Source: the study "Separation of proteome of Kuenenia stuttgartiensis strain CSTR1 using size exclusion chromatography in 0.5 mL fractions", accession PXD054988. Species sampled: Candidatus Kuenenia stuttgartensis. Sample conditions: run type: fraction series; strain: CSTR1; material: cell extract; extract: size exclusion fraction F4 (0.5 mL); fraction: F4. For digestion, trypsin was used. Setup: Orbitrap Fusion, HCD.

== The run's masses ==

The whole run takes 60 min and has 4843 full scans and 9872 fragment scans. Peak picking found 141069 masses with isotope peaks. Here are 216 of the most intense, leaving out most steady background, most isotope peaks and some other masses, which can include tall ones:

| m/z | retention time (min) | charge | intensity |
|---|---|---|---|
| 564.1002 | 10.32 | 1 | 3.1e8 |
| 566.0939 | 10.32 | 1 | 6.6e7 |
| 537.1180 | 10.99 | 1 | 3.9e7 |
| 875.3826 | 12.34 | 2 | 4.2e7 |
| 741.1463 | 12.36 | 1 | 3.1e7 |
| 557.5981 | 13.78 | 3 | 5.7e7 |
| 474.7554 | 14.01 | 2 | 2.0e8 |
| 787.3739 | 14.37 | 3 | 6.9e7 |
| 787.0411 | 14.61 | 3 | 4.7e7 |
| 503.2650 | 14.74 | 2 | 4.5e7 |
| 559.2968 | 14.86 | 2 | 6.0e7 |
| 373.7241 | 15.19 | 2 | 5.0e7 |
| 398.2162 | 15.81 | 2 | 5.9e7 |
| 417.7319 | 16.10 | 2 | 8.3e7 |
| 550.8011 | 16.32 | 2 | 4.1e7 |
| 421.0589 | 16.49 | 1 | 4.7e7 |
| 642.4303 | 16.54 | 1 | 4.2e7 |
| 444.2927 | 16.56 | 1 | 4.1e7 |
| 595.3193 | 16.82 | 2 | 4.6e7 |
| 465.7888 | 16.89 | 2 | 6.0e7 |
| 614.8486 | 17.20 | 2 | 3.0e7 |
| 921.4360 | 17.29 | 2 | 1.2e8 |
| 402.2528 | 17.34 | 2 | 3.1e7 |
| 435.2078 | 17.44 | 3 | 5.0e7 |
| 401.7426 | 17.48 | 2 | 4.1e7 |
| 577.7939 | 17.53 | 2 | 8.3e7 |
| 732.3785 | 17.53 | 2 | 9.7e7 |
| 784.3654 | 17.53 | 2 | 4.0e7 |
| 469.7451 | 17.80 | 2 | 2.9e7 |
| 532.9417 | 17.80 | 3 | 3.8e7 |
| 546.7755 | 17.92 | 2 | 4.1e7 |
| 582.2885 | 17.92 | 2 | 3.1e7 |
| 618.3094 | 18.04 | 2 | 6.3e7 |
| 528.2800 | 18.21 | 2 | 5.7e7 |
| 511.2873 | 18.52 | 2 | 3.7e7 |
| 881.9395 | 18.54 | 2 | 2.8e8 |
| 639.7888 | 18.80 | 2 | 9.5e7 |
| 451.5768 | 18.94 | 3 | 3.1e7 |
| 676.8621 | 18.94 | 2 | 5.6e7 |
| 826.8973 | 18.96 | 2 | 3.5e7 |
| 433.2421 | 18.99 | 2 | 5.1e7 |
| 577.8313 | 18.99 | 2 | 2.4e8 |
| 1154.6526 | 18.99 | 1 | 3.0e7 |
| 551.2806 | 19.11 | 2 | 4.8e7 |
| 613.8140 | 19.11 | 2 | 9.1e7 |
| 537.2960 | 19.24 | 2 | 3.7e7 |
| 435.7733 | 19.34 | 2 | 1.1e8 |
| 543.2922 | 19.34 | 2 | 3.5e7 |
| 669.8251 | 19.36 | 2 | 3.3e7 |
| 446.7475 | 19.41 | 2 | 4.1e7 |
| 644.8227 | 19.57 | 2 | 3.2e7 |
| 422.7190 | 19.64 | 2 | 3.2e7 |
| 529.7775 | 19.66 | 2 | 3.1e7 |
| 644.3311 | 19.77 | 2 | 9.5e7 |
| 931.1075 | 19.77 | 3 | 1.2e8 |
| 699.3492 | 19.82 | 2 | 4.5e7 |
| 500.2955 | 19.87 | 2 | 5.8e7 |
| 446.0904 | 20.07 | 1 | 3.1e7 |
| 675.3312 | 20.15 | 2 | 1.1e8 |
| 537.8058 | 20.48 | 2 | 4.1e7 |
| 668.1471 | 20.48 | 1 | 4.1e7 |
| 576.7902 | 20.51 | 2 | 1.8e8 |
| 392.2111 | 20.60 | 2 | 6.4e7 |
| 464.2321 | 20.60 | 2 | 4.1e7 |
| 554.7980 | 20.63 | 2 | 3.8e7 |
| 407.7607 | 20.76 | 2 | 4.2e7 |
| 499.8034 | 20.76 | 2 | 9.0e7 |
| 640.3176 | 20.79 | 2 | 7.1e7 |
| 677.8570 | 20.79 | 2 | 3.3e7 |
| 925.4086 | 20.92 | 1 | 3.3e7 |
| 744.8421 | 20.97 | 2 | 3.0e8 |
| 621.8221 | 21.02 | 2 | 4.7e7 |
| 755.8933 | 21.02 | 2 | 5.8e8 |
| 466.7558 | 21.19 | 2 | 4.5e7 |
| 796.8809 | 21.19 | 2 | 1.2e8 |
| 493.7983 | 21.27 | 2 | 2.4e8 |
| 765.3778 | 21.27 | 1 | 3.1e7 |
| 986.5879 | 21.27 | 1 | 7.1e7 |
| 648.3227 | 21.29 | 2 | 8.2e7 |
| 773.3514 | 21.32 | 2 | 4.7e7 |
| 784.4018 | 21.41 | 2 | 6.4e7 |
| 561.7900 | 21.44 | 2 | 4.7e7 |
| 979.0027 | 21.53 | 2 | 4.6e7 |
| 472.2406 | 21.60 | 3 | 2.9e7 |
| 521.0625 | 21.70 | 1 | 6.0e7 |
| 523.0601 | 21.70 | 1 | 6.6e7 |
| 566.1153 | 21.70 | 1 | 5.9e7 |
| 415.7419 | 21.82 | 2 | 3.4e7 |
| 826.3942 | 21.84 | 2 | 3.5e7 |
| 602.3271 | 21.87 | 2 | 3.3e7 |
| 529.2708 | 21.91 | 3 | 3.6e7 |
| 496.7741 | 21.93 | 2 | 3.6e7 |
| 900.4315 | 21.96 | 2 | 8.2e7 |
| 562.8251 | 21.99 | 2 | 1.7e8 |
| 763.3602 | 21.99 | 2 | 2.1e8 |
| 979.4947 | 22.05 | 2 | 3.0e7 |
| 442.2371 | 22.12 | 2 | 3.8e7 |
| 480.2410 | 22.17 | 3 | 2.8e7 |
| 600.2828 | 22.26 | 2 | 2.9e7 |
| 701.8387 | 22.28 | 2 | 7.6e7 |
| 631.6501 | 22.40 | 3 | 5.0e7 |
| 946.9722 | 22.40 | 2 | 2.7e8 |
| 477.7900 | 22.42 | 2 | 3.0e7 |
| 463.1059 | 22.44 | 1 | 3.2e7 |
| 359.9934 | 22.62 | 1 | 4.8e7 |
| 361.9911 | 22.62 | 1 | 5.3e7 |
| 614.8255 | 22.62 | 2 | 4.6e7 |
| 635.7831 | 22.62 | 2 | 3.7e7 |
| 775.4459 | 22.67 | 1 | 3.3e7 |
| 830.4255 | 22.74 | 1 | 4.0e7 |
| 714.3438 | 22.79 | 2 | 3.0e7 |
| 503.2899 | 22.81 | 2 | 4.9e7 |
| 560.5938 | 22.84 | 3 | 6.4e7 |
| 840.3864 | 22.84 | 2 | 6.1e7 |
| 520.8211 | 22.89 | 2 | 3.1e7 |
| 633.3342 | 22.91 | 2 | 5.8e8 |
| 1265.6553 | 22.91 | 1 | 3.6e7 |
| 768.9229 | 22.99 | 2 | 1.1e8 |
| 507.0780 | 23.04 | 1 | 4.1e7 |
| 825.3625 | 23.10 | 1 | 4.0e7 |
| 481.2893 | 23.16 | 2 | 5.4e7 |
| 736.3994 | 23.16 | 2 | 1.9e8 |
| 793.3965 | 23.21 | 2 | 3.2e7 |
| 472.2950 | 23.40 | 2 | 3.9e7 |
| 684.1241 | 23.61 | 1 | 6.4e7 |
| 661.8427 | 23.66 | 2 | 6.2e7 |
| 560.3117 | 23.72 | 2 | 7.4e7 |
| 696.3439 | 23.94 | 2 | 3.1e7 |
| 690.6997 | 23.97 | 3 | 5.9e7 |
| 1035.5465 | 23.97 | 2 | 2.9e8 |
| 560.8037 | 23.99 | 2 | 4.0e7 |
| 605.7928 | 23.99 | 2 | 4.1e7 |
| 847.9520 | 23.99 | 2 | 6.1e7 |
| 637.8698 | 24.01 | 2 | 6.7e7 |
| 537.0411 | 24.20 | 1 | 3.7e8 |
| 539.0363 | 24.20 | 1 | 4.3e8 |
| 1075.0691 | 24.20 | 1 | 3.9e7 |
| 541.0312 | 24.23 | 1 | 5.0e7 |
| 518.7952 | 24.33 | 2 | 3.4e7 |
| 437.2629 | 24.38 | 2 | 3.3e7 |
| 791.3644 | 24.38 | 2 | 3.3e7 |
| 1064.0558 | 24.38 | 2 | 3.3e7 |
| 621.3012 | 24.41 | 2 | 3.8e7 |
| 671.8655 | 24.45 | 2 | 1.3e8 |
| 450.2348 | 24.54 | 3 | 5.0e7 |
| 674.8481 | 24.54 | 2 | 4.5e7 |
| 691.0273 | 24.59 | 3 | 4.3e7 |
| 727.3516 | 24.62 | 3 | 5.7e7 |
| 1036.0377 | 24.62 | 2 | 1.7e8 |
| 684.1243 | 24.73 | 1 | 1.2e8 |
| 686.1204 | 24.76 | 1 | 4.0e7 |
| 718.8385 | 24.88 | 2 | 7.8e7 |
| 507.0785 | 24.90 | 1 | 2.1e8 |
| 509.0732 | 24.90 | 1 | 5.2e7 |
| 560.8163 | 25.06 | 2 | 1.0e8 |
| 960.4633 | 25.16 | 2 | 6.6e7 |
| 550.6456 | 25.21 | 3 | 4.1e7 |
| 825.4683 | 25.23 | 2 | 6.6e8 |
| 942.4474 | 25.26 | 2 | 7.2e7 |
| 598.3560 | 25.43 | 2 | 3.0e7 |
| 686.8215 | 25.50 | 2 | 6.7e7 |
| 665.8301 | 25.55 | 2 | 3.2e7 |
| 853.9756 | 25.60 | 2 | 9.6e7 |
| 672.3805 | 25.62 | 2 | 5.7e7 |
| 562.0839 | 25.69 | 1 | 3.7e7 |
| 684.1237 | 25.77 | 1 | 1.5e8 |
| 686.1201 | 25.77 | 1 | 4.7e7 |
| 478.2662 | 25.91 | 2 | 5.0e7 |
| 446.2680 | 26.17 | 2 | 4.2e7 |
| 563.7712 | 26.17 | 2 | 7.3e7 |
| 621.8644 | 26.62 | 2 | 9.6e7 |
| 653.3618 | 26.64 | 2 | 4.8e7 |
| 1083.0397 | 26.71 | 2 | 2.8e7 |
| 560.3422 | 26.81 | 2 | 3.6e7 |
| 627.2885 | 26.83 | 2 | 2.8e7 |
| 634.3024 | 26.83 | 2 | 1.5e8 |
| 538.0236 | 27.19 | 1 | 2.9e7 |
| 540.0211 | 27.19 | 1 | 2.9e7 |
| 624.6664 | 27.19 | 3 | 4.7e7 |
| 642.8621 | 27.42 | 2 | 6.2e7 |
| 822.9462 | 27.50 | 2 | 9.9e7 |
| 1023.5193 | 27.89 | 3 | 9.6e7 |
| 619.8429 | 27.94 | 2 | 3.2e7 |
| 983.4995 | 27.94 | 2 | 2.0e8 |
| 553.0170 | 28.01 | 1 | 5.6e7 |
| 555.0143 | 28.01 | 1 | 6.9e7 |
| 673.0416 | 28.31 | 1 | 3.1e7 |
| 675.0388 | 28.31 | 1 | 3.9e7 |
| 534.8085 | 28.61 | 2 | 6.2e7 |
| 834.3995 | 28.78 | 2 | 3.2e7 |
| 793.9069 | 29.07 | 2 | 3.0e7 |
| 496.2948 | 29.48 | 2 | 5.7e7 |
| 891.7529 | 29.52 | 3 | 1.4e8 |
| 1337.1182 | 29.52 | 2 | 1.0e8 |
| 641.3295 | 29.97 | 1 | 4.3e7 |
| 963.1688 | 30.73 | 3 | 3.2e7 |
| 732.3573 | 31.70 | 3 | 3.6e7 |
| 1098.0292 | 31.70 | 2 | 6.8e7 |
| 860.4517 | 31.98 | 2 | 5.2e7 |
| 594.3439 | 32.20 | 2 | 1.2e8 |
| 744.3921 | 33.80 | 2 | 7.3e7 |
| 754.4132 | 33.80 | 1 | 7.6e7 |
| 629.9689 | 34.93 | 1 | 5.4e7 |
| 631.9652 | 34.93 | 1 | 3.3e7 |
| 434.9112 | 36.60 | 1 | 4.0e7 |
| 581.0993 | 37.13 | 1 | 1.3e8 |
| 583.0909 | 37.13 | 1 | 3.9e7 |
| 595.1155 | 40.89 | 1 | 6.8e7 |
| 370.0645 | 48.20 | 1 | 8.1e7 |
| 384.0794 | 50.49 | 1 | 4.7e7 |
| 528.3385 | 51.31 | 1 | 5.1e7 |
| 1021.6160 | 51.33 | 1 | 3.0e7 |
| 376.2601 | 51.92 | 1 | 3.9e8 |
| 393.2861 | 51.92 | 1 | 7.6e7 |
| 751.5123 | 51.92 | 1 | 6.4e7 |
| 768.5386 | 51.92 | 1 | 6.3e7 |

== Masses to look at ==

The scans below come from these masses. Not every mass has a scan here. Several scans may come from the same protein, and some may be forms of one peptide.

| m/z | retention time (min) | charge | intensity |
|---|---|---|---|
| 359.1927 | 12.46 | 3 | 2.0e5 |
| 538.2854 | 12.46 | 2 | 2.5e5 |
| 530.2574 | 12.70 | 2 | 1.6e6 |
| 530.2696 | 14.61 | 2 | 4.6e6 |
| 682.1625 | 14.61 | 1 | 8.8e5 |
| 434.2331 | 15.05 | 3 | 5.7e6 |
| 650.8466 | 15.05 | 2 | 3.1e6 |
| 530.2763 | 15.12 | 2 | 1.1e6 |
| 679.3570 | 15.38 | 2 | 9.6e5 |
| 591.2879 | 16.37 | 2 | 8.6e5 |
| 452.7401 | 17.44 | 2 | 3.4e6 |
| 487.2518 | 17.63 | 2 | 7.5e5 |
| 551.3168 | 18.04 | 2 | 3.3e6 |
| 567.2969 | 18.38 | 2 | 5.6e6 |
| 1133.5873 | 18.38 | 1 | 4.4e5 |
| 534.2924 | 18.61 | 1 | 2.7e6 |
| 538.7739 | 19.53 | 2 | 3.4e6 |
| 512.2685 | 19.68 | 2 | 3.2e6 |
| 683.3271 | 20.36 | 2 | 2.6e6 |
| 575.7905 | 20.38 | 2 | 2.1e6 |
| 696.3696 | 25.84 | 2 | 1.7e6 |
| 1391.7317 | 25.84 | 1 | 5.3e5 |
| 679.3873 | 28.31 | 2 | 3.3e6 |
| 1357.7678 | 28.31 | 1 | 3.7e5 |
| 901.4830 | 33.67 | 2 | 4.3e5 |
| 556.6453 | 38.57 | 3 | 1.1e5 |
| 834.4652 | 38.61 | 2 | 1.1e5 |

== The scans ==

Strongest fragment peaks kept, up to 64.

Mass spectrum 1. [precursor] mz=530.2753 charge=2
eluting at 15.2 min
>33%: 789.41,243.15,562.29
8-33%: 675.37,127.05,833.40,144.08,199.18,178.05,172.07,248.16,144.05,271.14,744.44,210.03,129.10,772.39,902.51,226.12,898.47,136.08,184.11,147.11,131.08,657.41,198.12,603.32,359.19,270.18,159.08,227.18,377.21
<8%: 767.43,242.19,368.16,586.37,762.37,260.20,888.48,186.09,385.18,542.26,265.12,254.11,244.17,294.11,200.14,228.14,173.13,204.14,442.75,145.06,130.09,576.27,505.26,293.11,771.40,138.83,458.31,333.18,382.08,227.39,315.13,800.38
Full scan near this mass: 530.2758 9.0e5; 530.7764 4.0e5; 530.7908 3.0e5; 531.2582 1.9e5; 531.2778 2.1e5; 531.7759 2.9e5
ID: none found

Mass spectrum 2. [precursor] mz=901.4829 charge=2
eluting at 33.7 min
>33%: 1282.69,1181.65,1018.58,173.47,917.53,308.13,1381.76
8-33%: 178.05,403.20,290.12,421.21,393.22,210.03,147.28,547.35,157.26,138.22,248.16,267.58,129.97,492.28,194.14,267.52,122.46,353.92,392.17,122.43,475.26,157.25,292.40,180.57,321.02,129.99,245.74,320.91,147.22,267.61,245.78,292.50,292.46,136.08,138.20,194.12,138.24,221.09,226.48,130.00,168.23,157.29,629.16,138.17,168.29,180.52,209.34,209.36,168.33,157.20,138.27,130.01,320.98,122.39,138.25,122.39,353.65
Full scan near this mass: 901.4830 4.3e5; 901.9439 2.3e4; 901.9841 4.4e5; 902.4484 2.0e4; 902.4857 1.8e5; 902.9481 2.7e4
ID: YGSLVTYTGELASLVTK (secure)
Ion assignments: 1282.69: y12, 1181.65: y11, 1018.58: y10, 917.53: y9, 308.13: b3, 1381.76: y13, 403.20: b4-H2O, 290.12: b3-H2O, 421.21: b4, 393.22: a4, 547.35: y5, 248.16: y2, 136.08: imm Y, 221.09: b2

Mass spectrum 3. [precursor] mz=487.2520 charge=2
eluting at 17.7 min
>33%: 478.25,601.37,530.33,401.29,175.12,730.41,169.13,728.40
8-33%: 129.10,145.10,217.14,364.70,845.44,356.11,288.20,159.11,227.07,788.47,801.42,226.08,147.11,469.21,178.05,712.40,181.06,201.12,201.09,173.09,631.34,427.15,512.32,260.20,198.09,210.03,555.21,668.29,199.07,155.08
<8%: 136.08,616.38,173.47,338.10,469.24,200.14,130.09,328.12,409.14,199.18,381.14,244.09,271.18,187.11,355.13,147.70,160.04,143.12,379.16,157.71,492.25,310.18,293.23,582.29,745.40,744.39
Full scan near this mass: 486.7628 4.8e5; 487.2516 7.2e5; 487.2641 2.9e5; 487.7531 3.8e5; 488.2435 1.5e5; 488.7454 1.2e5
ID: QDEAELIR (secure)
Ion assignments: 478.25: prec-H2O++, 601.37: y5, 530.33: y4, 401.29: y3, 175.12: y1, 730.41: y6, 845.44: y7, 356.11: b3-NH3, 288.20: y2, 227.07: b2-NH3, 226.08: b2-H2O, 712.40: y6-H2O, 201.09: internal-EA, 173.09: internal-EA-CO, 427.15: b4-NH3, 512.32: y4-H2O, 555.21: b5-H2O, 668.29: b6-H2O, 244.09: b2, 271.18: y2-NH3, 355.13: b3-H2O

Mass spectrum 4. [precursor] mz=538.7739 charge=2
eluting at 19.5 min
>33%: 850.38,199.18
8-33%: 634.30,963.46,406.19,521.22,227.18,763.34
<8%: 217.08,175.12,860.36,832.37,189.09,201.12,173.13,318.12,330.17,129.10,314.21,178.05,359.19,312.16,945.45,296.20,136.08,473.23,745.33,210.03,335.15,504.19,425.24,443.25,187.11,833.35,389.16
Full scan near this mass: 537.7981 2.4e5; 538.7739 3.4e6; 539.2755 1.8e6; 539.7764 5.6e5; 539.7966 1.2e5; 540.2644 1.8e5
ID: ILSEIDAC[+57.0215]R (secure)
Ion assignments: 850.38: y7, 199.18: a2, 634.30: y5, 963.46: y8, 406.19: y3, 521.22: y4, 227.18: b2, 763.34: y6, 217.08: internal-SE, 175.12: y1, 832.37: y7-H2O, 189.09: internal-SE-CO, 201.12: internal-LS, 173.13: internal-LS-CO, 318.12: y2-NH3, 330.17: internal-LSE, 314.21: b3, 312.16: internal-LSE-H2O, 945.45: y8-H2O, 296.20: b3-H2O, 473.23: y8-H2O++, 745.33: y6-H2O, 335.15: y2, 504.19: y4-NH3, 425.24: b4-H2O, 443.25: b4, 833.35: y7-NH3, 389.16: y3-NH3

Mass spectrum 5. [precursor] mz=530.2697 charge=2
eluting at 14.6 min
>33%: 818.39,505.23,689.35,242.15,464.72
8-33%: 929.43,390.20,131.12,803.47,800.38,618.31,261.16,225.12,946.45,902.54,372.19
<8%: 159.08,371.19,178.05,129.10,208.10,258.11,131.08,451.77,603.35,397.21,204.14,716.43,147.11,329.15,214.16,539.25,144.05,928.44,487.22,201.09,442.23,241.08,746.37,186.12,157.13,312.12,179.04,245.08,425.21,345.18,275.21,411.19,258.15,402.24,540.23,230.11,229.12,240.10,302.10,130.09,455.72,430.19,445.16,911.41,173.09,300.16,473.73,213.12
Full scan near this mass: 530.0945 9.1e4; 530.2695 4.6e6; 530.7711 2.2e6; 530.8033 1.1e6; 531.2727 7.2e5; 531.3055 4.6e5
ID: IQEAIDEGGK (secure)
Ion assignments: 818.39: y8, 505.23: y5, 689.35: y7, 242.15: b2, 464.72: y9-H2O++, 929.43: y9-NH3, 390.20: y4, 800.38: y8-H2O, 618.31: y6, 261.16: y3, 225.12: b2-NH3, 946.45: y9, 372.19: y4-H2O, 371.19: b3, 129.10: y1-H2O, 258.11: internal-QE, 204.14: y2, 147.11: y1, 329.15: internal-QEA, 214.16: a2, 928.44: y9-H2O, 487.22: y5-H2O, 201.09: internal-EA, 442.23: b4, 186.12: y2-H2O, 245.08: internal-DE, 425.21: b4-NH3, 345.18: y7++, 230.11: internal-QE-CO, 229.12: internal-ID, 240.10: internal-QE-H2O, 302.10: internal-DEG, 130.09: y1-NH3, 173.09: internal-EA-CO, 300.16: internal-AID, 473.73: y9++

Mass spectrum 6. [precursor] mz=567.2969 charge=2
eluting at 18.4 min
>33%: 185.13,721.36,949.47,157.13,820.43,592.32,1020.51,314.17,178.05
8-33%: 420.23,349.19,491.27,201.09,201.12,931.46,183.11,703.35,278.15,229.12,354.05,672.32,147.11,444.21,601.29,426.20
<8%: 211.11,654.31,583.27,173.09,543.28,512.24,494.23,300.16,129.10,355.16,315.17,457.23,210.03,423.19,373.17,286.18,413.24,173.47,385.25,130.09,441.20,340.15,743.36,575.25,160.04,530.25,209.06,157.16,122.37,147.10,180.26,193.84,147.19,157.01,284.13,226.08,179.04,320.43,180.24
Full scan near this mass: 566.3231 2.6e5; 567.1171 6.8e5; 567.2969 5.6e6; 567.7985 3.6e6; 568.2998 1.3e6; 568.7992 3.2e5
ID: LAEVETAAAMK (secure)
Ion assignments: 185.13: b2, 721.36: y7, 949.47: y9, 157.13: a2, 820.43: y8, 592.32: y6, 1020.51: y10, 314.17: b3, 420.23: y4, 349.19: y3, 491.27: y5, 201.09: internal-AE, 201.12: internal-EV-CO, 931.46: y9-H2O, 703.35: y7-H2O, 278.15: y2, 229.12: internal-EV, 147.11: y1, 211.11: internal-EV-H2O, 173.09: internal-TA, 300.16: internal-AEV, 129.10: y1-H2O, 315.17: internal-TAAA, 373.17: internal-ETAA, 286.18: a3, 413.24: b4, 385.25: a4, 130.09: y1-NH3

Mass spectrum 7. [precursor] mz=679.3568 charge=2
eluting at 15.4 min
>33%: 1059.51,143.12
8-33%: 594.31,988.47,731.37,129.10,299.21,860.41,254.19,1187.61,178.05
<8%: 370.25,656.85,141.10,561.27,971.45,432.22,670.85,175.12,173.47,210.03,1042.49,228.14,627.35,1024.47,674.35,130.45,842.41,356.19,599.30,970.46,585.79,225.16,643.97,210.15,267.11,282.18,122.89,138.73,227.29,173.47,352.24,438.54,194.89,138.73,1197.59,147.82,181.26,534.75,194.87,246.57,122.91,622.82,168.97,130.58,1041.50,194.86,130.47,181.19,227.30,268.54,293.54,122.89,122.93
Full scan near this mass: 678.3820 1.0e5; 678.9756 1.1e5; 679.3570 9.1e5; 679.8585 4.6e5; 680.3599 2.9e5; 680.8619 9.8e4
ID: [+57.0215]-LKAQEGIEQER (favoured)
Ion assignments: 1059.51: y9, 143.12: a1, 594.31: y10++, 988.47: y8, 731.37: y6, 299.21: b2, 860.41: y7, 1187.61: y10, 370.25: b3, 561.27: y4, 971.45: y8-NH3, 432.22: y3, 670.85: prec-NH3++, 175.12: y1, 1042.49: y9-NH3, 627.35: b5, 674.35: y5, 842.41: y7-H2O, 970.46: y8-H2O, 585.79: y10-NH3++, 282.18: b2-NH3, 352.24: b3-H2O, 1041.50: y9-H2O

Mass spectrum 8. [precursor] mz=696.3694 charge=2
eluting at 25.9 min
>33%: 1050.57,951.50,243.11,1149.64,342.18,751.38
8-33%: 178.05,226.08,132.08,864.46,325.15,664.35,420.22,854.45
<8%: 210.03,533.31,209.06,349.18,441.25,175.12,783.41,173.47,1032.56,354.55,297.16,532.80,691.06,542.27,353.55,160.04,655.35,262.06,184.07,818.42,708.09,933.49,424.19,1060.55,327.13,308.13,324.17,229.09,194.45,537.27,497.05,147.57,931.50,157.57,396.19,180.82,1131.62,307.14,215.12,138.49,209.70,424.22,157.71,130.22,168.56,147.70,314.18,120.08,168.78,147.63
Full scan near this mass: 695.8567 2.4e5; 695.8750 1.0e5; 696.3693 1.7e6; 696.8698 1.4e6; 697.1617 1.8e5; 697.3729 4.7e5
ID: NQVVSLSMLASSR (secure)
Ion assignments: 1050.57: y10, 951.50: y9, 243.11: b2, 1149.64: y11, 342.18: b3, 751.38: y7, 226.08: b2-NH3, 864.46: y8, 325.15: b3-NH3, 664.35: y6, 420.22: y4, 533.31: y5, 349.18: y3, 441.25: b4, 175.12: y1, 1032.56: y10-H2O, 933.49: y9-H2O, 324.17: b3-H2O, 1131.62: y11-H2O, 215.12: a2, 424.22: b4-NH3, 314.18: a3

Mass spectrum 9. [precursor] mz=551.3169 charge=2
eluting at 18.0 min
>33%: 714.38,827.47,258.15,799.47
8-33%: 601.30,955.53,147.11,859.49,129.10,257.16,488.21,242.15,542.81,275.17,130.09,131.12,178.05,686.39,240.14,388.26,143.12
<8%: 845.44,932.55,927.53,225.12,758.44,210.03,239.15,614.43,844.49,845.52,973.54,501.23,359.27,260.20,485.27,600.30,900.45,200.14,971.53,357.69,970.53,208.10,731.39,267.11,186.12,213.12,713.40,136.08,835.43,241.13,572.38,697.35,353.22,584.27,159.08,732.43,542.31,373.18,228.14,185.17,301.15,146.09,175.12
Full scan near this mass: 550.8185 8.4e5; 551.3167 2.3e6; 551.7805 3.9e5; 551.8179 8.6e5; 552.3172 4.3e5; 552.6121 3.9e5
ID: LQTGENVVIK via the M+1 peak (favoured)
Ion assignments: 147.11: y1, 859.49: y8, 129.10: y1-H2O, 242.15: b2, 130.09: y1-NH3, 225.12: b2-NH3, 758.44: y7, 359.27: y3, 260.20: y2, 485.27: y9-H2O++, 971.53: y9-NH3 isotope, 970.53: y9-NH3, 572.38: y5, 542.31: prec-NH3++

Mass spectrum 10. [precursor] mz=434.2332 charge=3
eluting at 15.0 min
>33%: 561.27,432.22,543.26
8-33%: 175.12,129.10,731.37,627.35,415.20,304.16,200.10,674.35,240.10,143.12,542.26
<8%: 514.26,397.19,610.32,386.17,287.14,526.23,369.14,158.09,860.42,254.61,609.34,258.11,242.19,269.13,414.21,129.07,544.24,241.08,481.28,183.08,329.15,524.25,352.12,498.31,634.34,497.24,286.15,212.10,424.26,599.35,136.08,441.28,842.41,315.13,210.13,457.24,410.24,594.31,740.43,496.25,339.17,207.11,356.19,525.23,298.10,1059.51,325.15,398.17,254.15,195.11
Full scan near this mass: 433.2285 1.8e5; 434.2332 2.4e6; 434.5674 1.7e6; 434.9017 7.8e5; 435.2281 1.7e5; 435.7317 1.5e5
ID: LKAQEGIEQER (secure)
Ion assignments: 561.27: y4, 432.22: y3, 543.26: y4-H2O, 175.12: y1, 731.37: y6, 627.35: b6, 415.20: y3-NH3, 304.16: y2, 200.10: internal-AQ, 674.35: y5, 240.10: internal-QE-H2O, 610.32: b6-NH3, 386.17: internal-AQEG, 287.14: y2-NH3, 158.09: y1-NH3, 860.42: y7, 609.34: b6-H2O, 258.11: internal-QE, 242.19: b2, 414.21: y3-H2O, 544.24: y4-NH3, 329.15: internal-AQE, 286.15: y2-H2O, 424.26: b4-NH3, 599.35: a6, 441.28: b4, 842.41: y7-H2O, 315.13: internal-QEG, 457.24: internal-KAQE, 594.31: y10++, 740.43: b7, 1059.51: y9

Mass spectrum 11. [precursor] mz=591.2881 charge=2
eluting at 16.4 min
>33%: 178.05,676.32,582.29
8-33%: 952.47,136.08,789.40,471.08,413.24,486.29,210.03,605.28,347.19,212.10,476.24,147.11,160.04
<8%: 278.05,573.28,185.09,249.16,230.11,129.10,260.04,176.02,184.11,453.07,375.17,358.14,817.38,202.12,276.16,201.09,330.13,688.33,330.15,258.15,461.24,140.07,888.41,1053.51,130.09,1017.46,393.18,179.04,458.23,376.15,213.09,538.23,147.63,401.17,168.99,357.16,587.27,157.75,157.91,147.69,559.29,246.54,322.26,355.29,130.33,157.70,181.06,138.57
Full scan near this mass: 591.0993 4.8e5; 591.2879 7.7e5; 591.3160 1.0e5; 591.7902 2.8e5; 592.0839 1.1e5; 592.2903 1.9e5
ID: QTYIAEEAEK (secure)
Ion assignments: 676.32: y6, 582.29: prec-H2O++, 952.47: y8, 136.08: imm Y, 789.40: y7, 605.28: y5, 347.19: y3, 212.10: b2-H2O, 476.24: y4, 147.11: y1, 230.11: b2, 129.10: y1-H2O, 375.17: b3-H2O, 817.38: b7-H2O, 202.12: a2, 276.16: y2, 201.09: internal-AE, 330.13: internal-AEE, 688.33: b6-H2O, 330.15: y6-NH3++, 258.15: y2-H2O, 888.41: b8-H2O, 1053.51: y9, 130.09: y1-NH3, 1017.46: b9-H2O, 393.18: b3, 458.23: y4-H2O, 376.15: b3-NH3, 213.09: b2-NH3, 401.17: internal-AEEA, 587.27: y5-H2O, 559.29: b5-H2O

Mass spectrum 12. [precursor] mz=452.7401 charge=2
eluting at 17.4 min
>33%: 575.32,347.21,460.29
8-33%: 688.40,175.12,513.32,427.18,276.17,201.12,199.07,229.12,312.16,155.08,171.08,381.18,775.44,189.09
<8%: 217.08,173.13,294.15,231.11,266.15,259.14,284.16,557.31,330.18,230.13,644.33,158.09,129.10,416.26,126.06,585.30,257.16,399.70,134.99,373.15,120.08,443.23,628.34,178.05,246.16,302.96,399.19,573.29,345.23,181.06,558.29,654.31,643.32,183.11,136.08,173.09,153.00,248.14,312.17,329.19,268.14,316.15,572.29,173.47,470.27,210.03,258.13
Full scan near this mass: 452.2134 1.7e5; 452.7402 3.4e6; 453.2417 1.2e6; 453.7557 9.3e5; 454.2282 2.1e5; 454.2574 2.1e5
ID: ESIDIATR (secure)
Ion assignments: 575.32: y5, 347.21: y3, 460.29: y4, 688.40: y6, 175.12: y1, 427.18: b4-H2O, 276.17: y2, 201.12: internal-SI, 199.07: b2-H2O, 229.12: internal-ID, 312.16: b3-H2O, 155.08: internal-AT-H2O, 775.44: y7, 189.09: a2, 217.08: b2, 173.13: internal-SI-CO, 259.14: y2-NH3, 557.31: y5-H2O, 330.18: y3-NH3, 158.09: y1-NH3, 558.29: y5-NH3, 183.11: internal-SI-H2O, 173.09: internal-AT, 329.19: y3-H2O, 316.15: internal-SID

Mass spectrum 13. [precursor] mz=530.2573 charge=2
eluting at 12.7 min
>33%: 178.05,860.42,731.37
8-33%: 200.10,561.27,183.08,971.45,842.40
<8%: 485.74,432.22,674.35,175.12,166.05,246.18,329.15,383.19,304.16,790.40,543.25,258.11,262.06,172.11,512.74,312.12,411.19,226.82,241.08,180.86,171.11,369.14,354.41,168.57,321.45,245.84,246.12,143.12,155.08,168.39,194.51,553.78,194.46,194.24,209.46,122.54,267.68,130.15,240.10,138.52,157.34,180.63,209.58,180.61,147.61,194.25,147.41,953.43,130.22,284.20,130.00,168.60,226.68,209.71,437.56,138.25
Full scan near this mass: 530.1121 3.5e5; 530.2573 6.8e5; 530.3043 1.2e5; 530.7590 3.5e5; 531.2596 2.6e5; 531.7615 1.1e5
Relative to scan 10, this peptide measures about 241.18 Da lighter. The peaks in common include scan 10's y1, y2, y3, y4, y5, y6 and y7. Shifted by that mass: scan 10's b4 to 200.10 (b2 here).
ID: AQEGIEQER (secure)
Ion assignments: 860.42: y7, 731.37: y6, 200.10: b2, 561.27: y4, 183.08: b2-NH3, 971.45: y8-NH3, 842.40: y7-H2O, 485.74: y8-H2O++, 432.22: y3, 674.35: y5, 175.12: y1, 329.15: b3, 304.16: y2, 543.25: y4-H2O, 258.11: internal-QE, 172.11: a2, 312.12: b3-NH3, 171.11: internal-GI, 369.14: b4-NH3, 143.12: internal-GI-CO, 240.10: internal-QE-H2O

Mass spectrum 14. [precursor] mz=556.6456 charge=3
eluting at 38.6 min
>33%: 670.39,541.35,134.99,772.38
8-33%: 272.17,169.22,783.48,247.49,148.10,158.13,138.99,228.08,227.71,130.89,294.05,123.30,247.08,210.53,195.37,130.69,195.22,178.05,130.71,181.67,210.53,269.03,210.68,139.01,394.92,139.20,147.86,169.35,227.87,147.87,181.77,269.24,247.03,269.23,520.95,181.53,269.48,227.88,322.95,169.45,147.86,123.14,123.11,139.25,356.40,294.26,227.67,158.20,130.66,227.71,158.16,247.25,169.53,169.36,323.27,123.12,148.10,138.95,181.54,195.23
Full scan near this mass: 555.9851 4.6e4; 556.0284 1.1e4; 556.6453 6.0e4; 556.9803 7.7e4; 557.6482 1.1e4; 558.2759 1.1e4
ID: SEAEIIEIIEGVIPR (probable)
Ion assignments: 670.39: y6, 541.35: y5, 772.38: b7, 272.17: y2, 783.48: y7

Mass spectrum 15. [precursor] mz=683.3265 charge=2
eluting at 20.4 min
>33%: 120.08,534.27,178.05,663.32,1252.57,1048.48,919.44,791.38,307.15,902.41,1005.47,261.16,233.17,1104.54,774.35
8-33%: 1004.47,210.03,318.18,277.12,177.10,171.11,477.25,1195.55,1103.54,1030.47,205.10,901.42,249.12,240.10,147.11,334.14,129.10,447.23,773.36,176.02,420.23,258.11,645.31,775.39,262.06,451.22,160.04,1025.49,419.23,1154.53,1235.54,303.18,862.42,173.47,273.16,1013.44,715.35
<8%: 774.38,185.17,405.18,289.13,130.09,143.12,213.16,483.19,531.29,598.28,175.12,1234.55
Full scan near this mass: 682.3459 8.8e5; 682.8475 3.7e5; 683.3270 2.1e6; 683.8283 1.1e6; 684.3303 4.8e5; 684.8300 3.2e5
ID: IGFEQQEGGLC[+57.0215]K (secure)
Ion assignments: 120.08: imm F, 534.27: y5, 663.32: y6, 1252.57: y11, 1048.48: y9, 919.44: y8, 791.38: y7, 307.15: y2, 902.41: y8-NH3, 774.35: y7-NH3, 318.18: b3, 277.12: internal-FE, 177.10: internal-GF-CO, 171.11: b2, 477.25: y4, 1195.55: y10, 1030.47: y9-H2O, 205.10: internal-GF, 901.42: y8-H2O, 249.12: internal-FE-CO, 240.10: internal-EQ-H2O, 147.11: y1, 334.14: internal-GFE, 129.10: y1-H2O, 447.23: b4, 773.36: y7-H2O, 420.23: y3, 258.11: internal-EQ, 645.31: y6-H2O, 451.22: y8-H2O++, 419.23: a4, 1235.54: y11-NH3, 405.18: internal-FEQ, 289.13: y2-H2O, 130.09: y1-NH3, 143.12: a2, 598.28: y10++, 1234.55: y11-H2O

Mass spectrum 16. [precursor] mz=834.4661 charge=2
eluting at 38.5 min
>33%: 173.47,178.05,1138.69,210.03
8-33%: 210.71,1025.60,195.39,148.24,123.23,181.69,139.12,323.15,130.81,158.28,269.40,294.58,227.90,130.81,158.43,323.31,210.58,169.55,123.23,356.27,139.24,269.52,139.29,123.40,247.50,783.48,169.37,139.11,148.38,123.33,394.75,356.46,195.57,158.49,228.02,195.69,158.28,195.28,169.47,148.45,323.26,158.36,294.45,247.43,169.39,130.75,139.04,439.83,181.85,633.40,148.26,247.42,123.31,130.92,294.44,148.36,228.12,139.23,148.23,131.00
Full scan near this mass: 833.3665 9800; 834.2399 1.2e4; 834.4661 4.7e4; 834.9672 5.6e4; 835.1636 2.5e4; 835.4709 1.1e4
ID: SEAEIIEIIEGVIPR (uncertain)
Ion assignments: 1138.69: y10, 1025.60: y9, 783.48: y7

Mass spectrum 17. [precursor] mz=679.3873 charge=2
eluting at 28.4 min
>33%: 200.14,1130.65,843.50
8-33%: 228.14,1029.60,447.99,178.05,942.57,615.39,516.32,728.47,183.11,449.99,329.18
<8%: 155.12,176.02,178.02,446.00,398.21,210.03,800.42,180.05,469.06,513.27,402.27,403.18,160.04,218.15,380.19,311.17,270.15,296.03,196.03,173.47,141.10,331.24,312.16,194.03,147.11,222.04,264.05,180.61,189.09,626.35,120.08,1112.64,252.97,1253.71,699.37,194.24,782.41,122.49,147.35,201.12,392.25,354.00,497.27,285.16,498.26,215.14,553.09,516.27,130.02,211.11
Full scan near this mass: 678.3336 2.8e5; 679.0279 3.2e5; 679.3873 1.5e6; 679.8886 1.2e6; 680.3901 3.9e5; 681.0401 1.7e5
ID: NITSVDIVNALAK (secure)
Ion assignments: 200.14: a2, 1130.65: y11, 843.50: y8, 228.14: b2, 1029.60: y10, 942.57: y9, 615.39: y6, 516.32: y5, 728.47: y7, 329.18: b3, 398.21: b4-H2O, 402.27: y4, 403.18: internal-TSVD, 218.15: y2, 311.17: b3-H2O, 331.24: y3, 312.16: b3-NH3, 147.11: y1, 189.09: internal-TS, 1112.64: y11-H2O, 201.12: y2-NH3, 497.27: b5-H2O, 285.16: internal-VNA, 498.26: b5-NH3, 215.14: internal-IT, 211.11: b2-NH3

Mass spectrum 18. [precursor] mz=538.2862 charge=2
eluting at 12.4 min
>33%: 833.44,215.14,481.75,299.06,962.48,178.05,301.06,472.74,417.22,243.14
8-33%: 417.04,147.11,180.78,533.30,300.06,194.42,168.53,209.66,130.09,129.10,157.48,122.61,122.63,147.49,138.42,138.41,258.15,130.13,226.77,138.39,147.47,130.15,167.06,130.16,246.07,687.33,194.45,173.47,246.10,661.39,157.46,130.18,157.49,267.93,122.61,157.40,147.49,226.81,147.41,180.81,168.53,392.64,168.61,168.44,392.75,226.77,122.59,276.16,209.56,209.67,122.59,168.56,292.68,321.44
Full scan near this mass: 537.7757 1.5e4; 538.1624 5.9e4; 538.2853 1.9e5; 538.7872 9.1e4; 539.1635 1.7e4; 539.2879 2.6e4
ID: IEGDKSAVEK (probable)
Ion assignments: 833.44: y8, 215.14: a2, 481.75: y9++, 962.48: y9, 472.74: y9-H2O++, 417.22: y8++, 243.14: b2, 147.11: y1, 533.30: y5, 130.09: y1-NH3, 129.10: y1-H2O, 258.15: y2-H2O, 661.39: y6, 276.16: y2

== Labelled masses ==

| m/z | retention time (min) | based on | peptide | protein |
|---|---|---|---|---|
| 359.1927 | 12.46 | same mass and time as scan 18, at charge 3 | IEGDKSAVEK | atpF |
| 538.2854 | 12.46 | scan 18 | IEGDKSAVEK | atpF |
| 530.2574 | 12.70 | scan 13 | AQEGIEQER | atpF |
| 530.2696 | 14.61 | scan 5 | IQEAIDEGGK | atpF |
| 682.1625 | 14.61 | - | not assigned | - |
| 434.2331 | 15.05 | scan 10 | LKAQEGIEQER | atpF |
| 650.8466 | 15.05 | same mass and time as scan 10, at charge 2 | LKAQEGIEQER | atpF |
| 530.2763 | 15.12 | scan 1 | not assigned | - |
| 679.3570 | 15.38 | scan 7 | [+57.0215]-LKAQEGIEQER (uncertain) | atpF, if the peptide is right |
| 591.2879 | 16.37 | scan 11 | QTYIAEEAEK | phospholipase D (Q1Q2C3) |
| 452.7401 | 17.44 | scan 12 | ESIDIATR | phospholipase D (Q1Q2C3) |
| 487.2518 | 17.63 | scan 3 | QDEAELIR | atpF |
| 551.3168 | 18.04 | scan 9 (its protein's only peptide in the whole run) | LQTGENVVIK via the M+1 peak (uncertain) | ubiB, if the peptide is right (rests on one peptide) |
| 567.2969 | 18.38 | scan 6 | LAEVETAAAMK | atpF |
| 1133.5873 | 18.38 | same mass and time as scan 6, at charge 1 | LAEVETAAAMK | atpF |
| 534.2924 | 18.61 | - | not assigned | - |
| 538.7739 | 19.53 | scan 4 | ILSEIDAC[+57.0215]R | phospholipase D (Q1Q2C3) |
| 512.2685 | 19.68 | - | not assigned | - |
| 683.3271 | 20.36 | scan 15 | IGFEQQEGGLC[+57.0215]K | phospholipase D (Q1Q2C3) |
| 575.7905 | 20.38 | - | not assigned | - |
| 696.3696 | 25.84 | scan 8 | NQVVSLSMLASSR | atpF |
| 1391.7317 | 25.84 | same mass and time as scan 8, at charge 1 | NQVVSLSMLASSR | atpF |
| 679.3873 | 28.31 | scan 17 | NITSVDIVNALAK | phospholipase D (Q1Q2C3) |
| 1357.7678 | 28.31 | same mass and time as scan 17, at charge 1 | NITSVDIVNALAK | phospholipase D (Q1Q2C3) |
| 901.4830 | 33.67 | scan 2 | YGSLVTYTGELASLVTK | phospholipase D (Q1Q2C3) |
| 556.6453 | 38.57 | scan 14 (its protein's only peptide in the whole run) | SEAEIIEIIEGVIPR | mcsB (rests on one peptide) |
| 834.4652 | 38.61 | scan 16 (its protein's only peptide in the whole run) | SEAEIIEIIEGVIPR (uncertain) | mcsB, if the peptide is right (rests on one peptide) |

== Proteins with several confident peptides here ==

- Scans 2, 4, 11, 12, 15 and 17: 6 peptides of phospholipase D (pld_1, Q1Q2C3, Kuenenia stuttgartiensis). These scans cover residues 38-67, 172-181, 297-313 and 411-422 of its 471 residues.
- Scans 3, 5, 6, 8, 10, 13 and 18: 7 peptides of ATP synthase subunit b (atpF, A0A2C9CAF7, Kuenenia stuttgartiensis). These scans cover residues 54-63, 72-92, 102-120 and 129-141 of its 169 residues. Scan 7 may belong here too.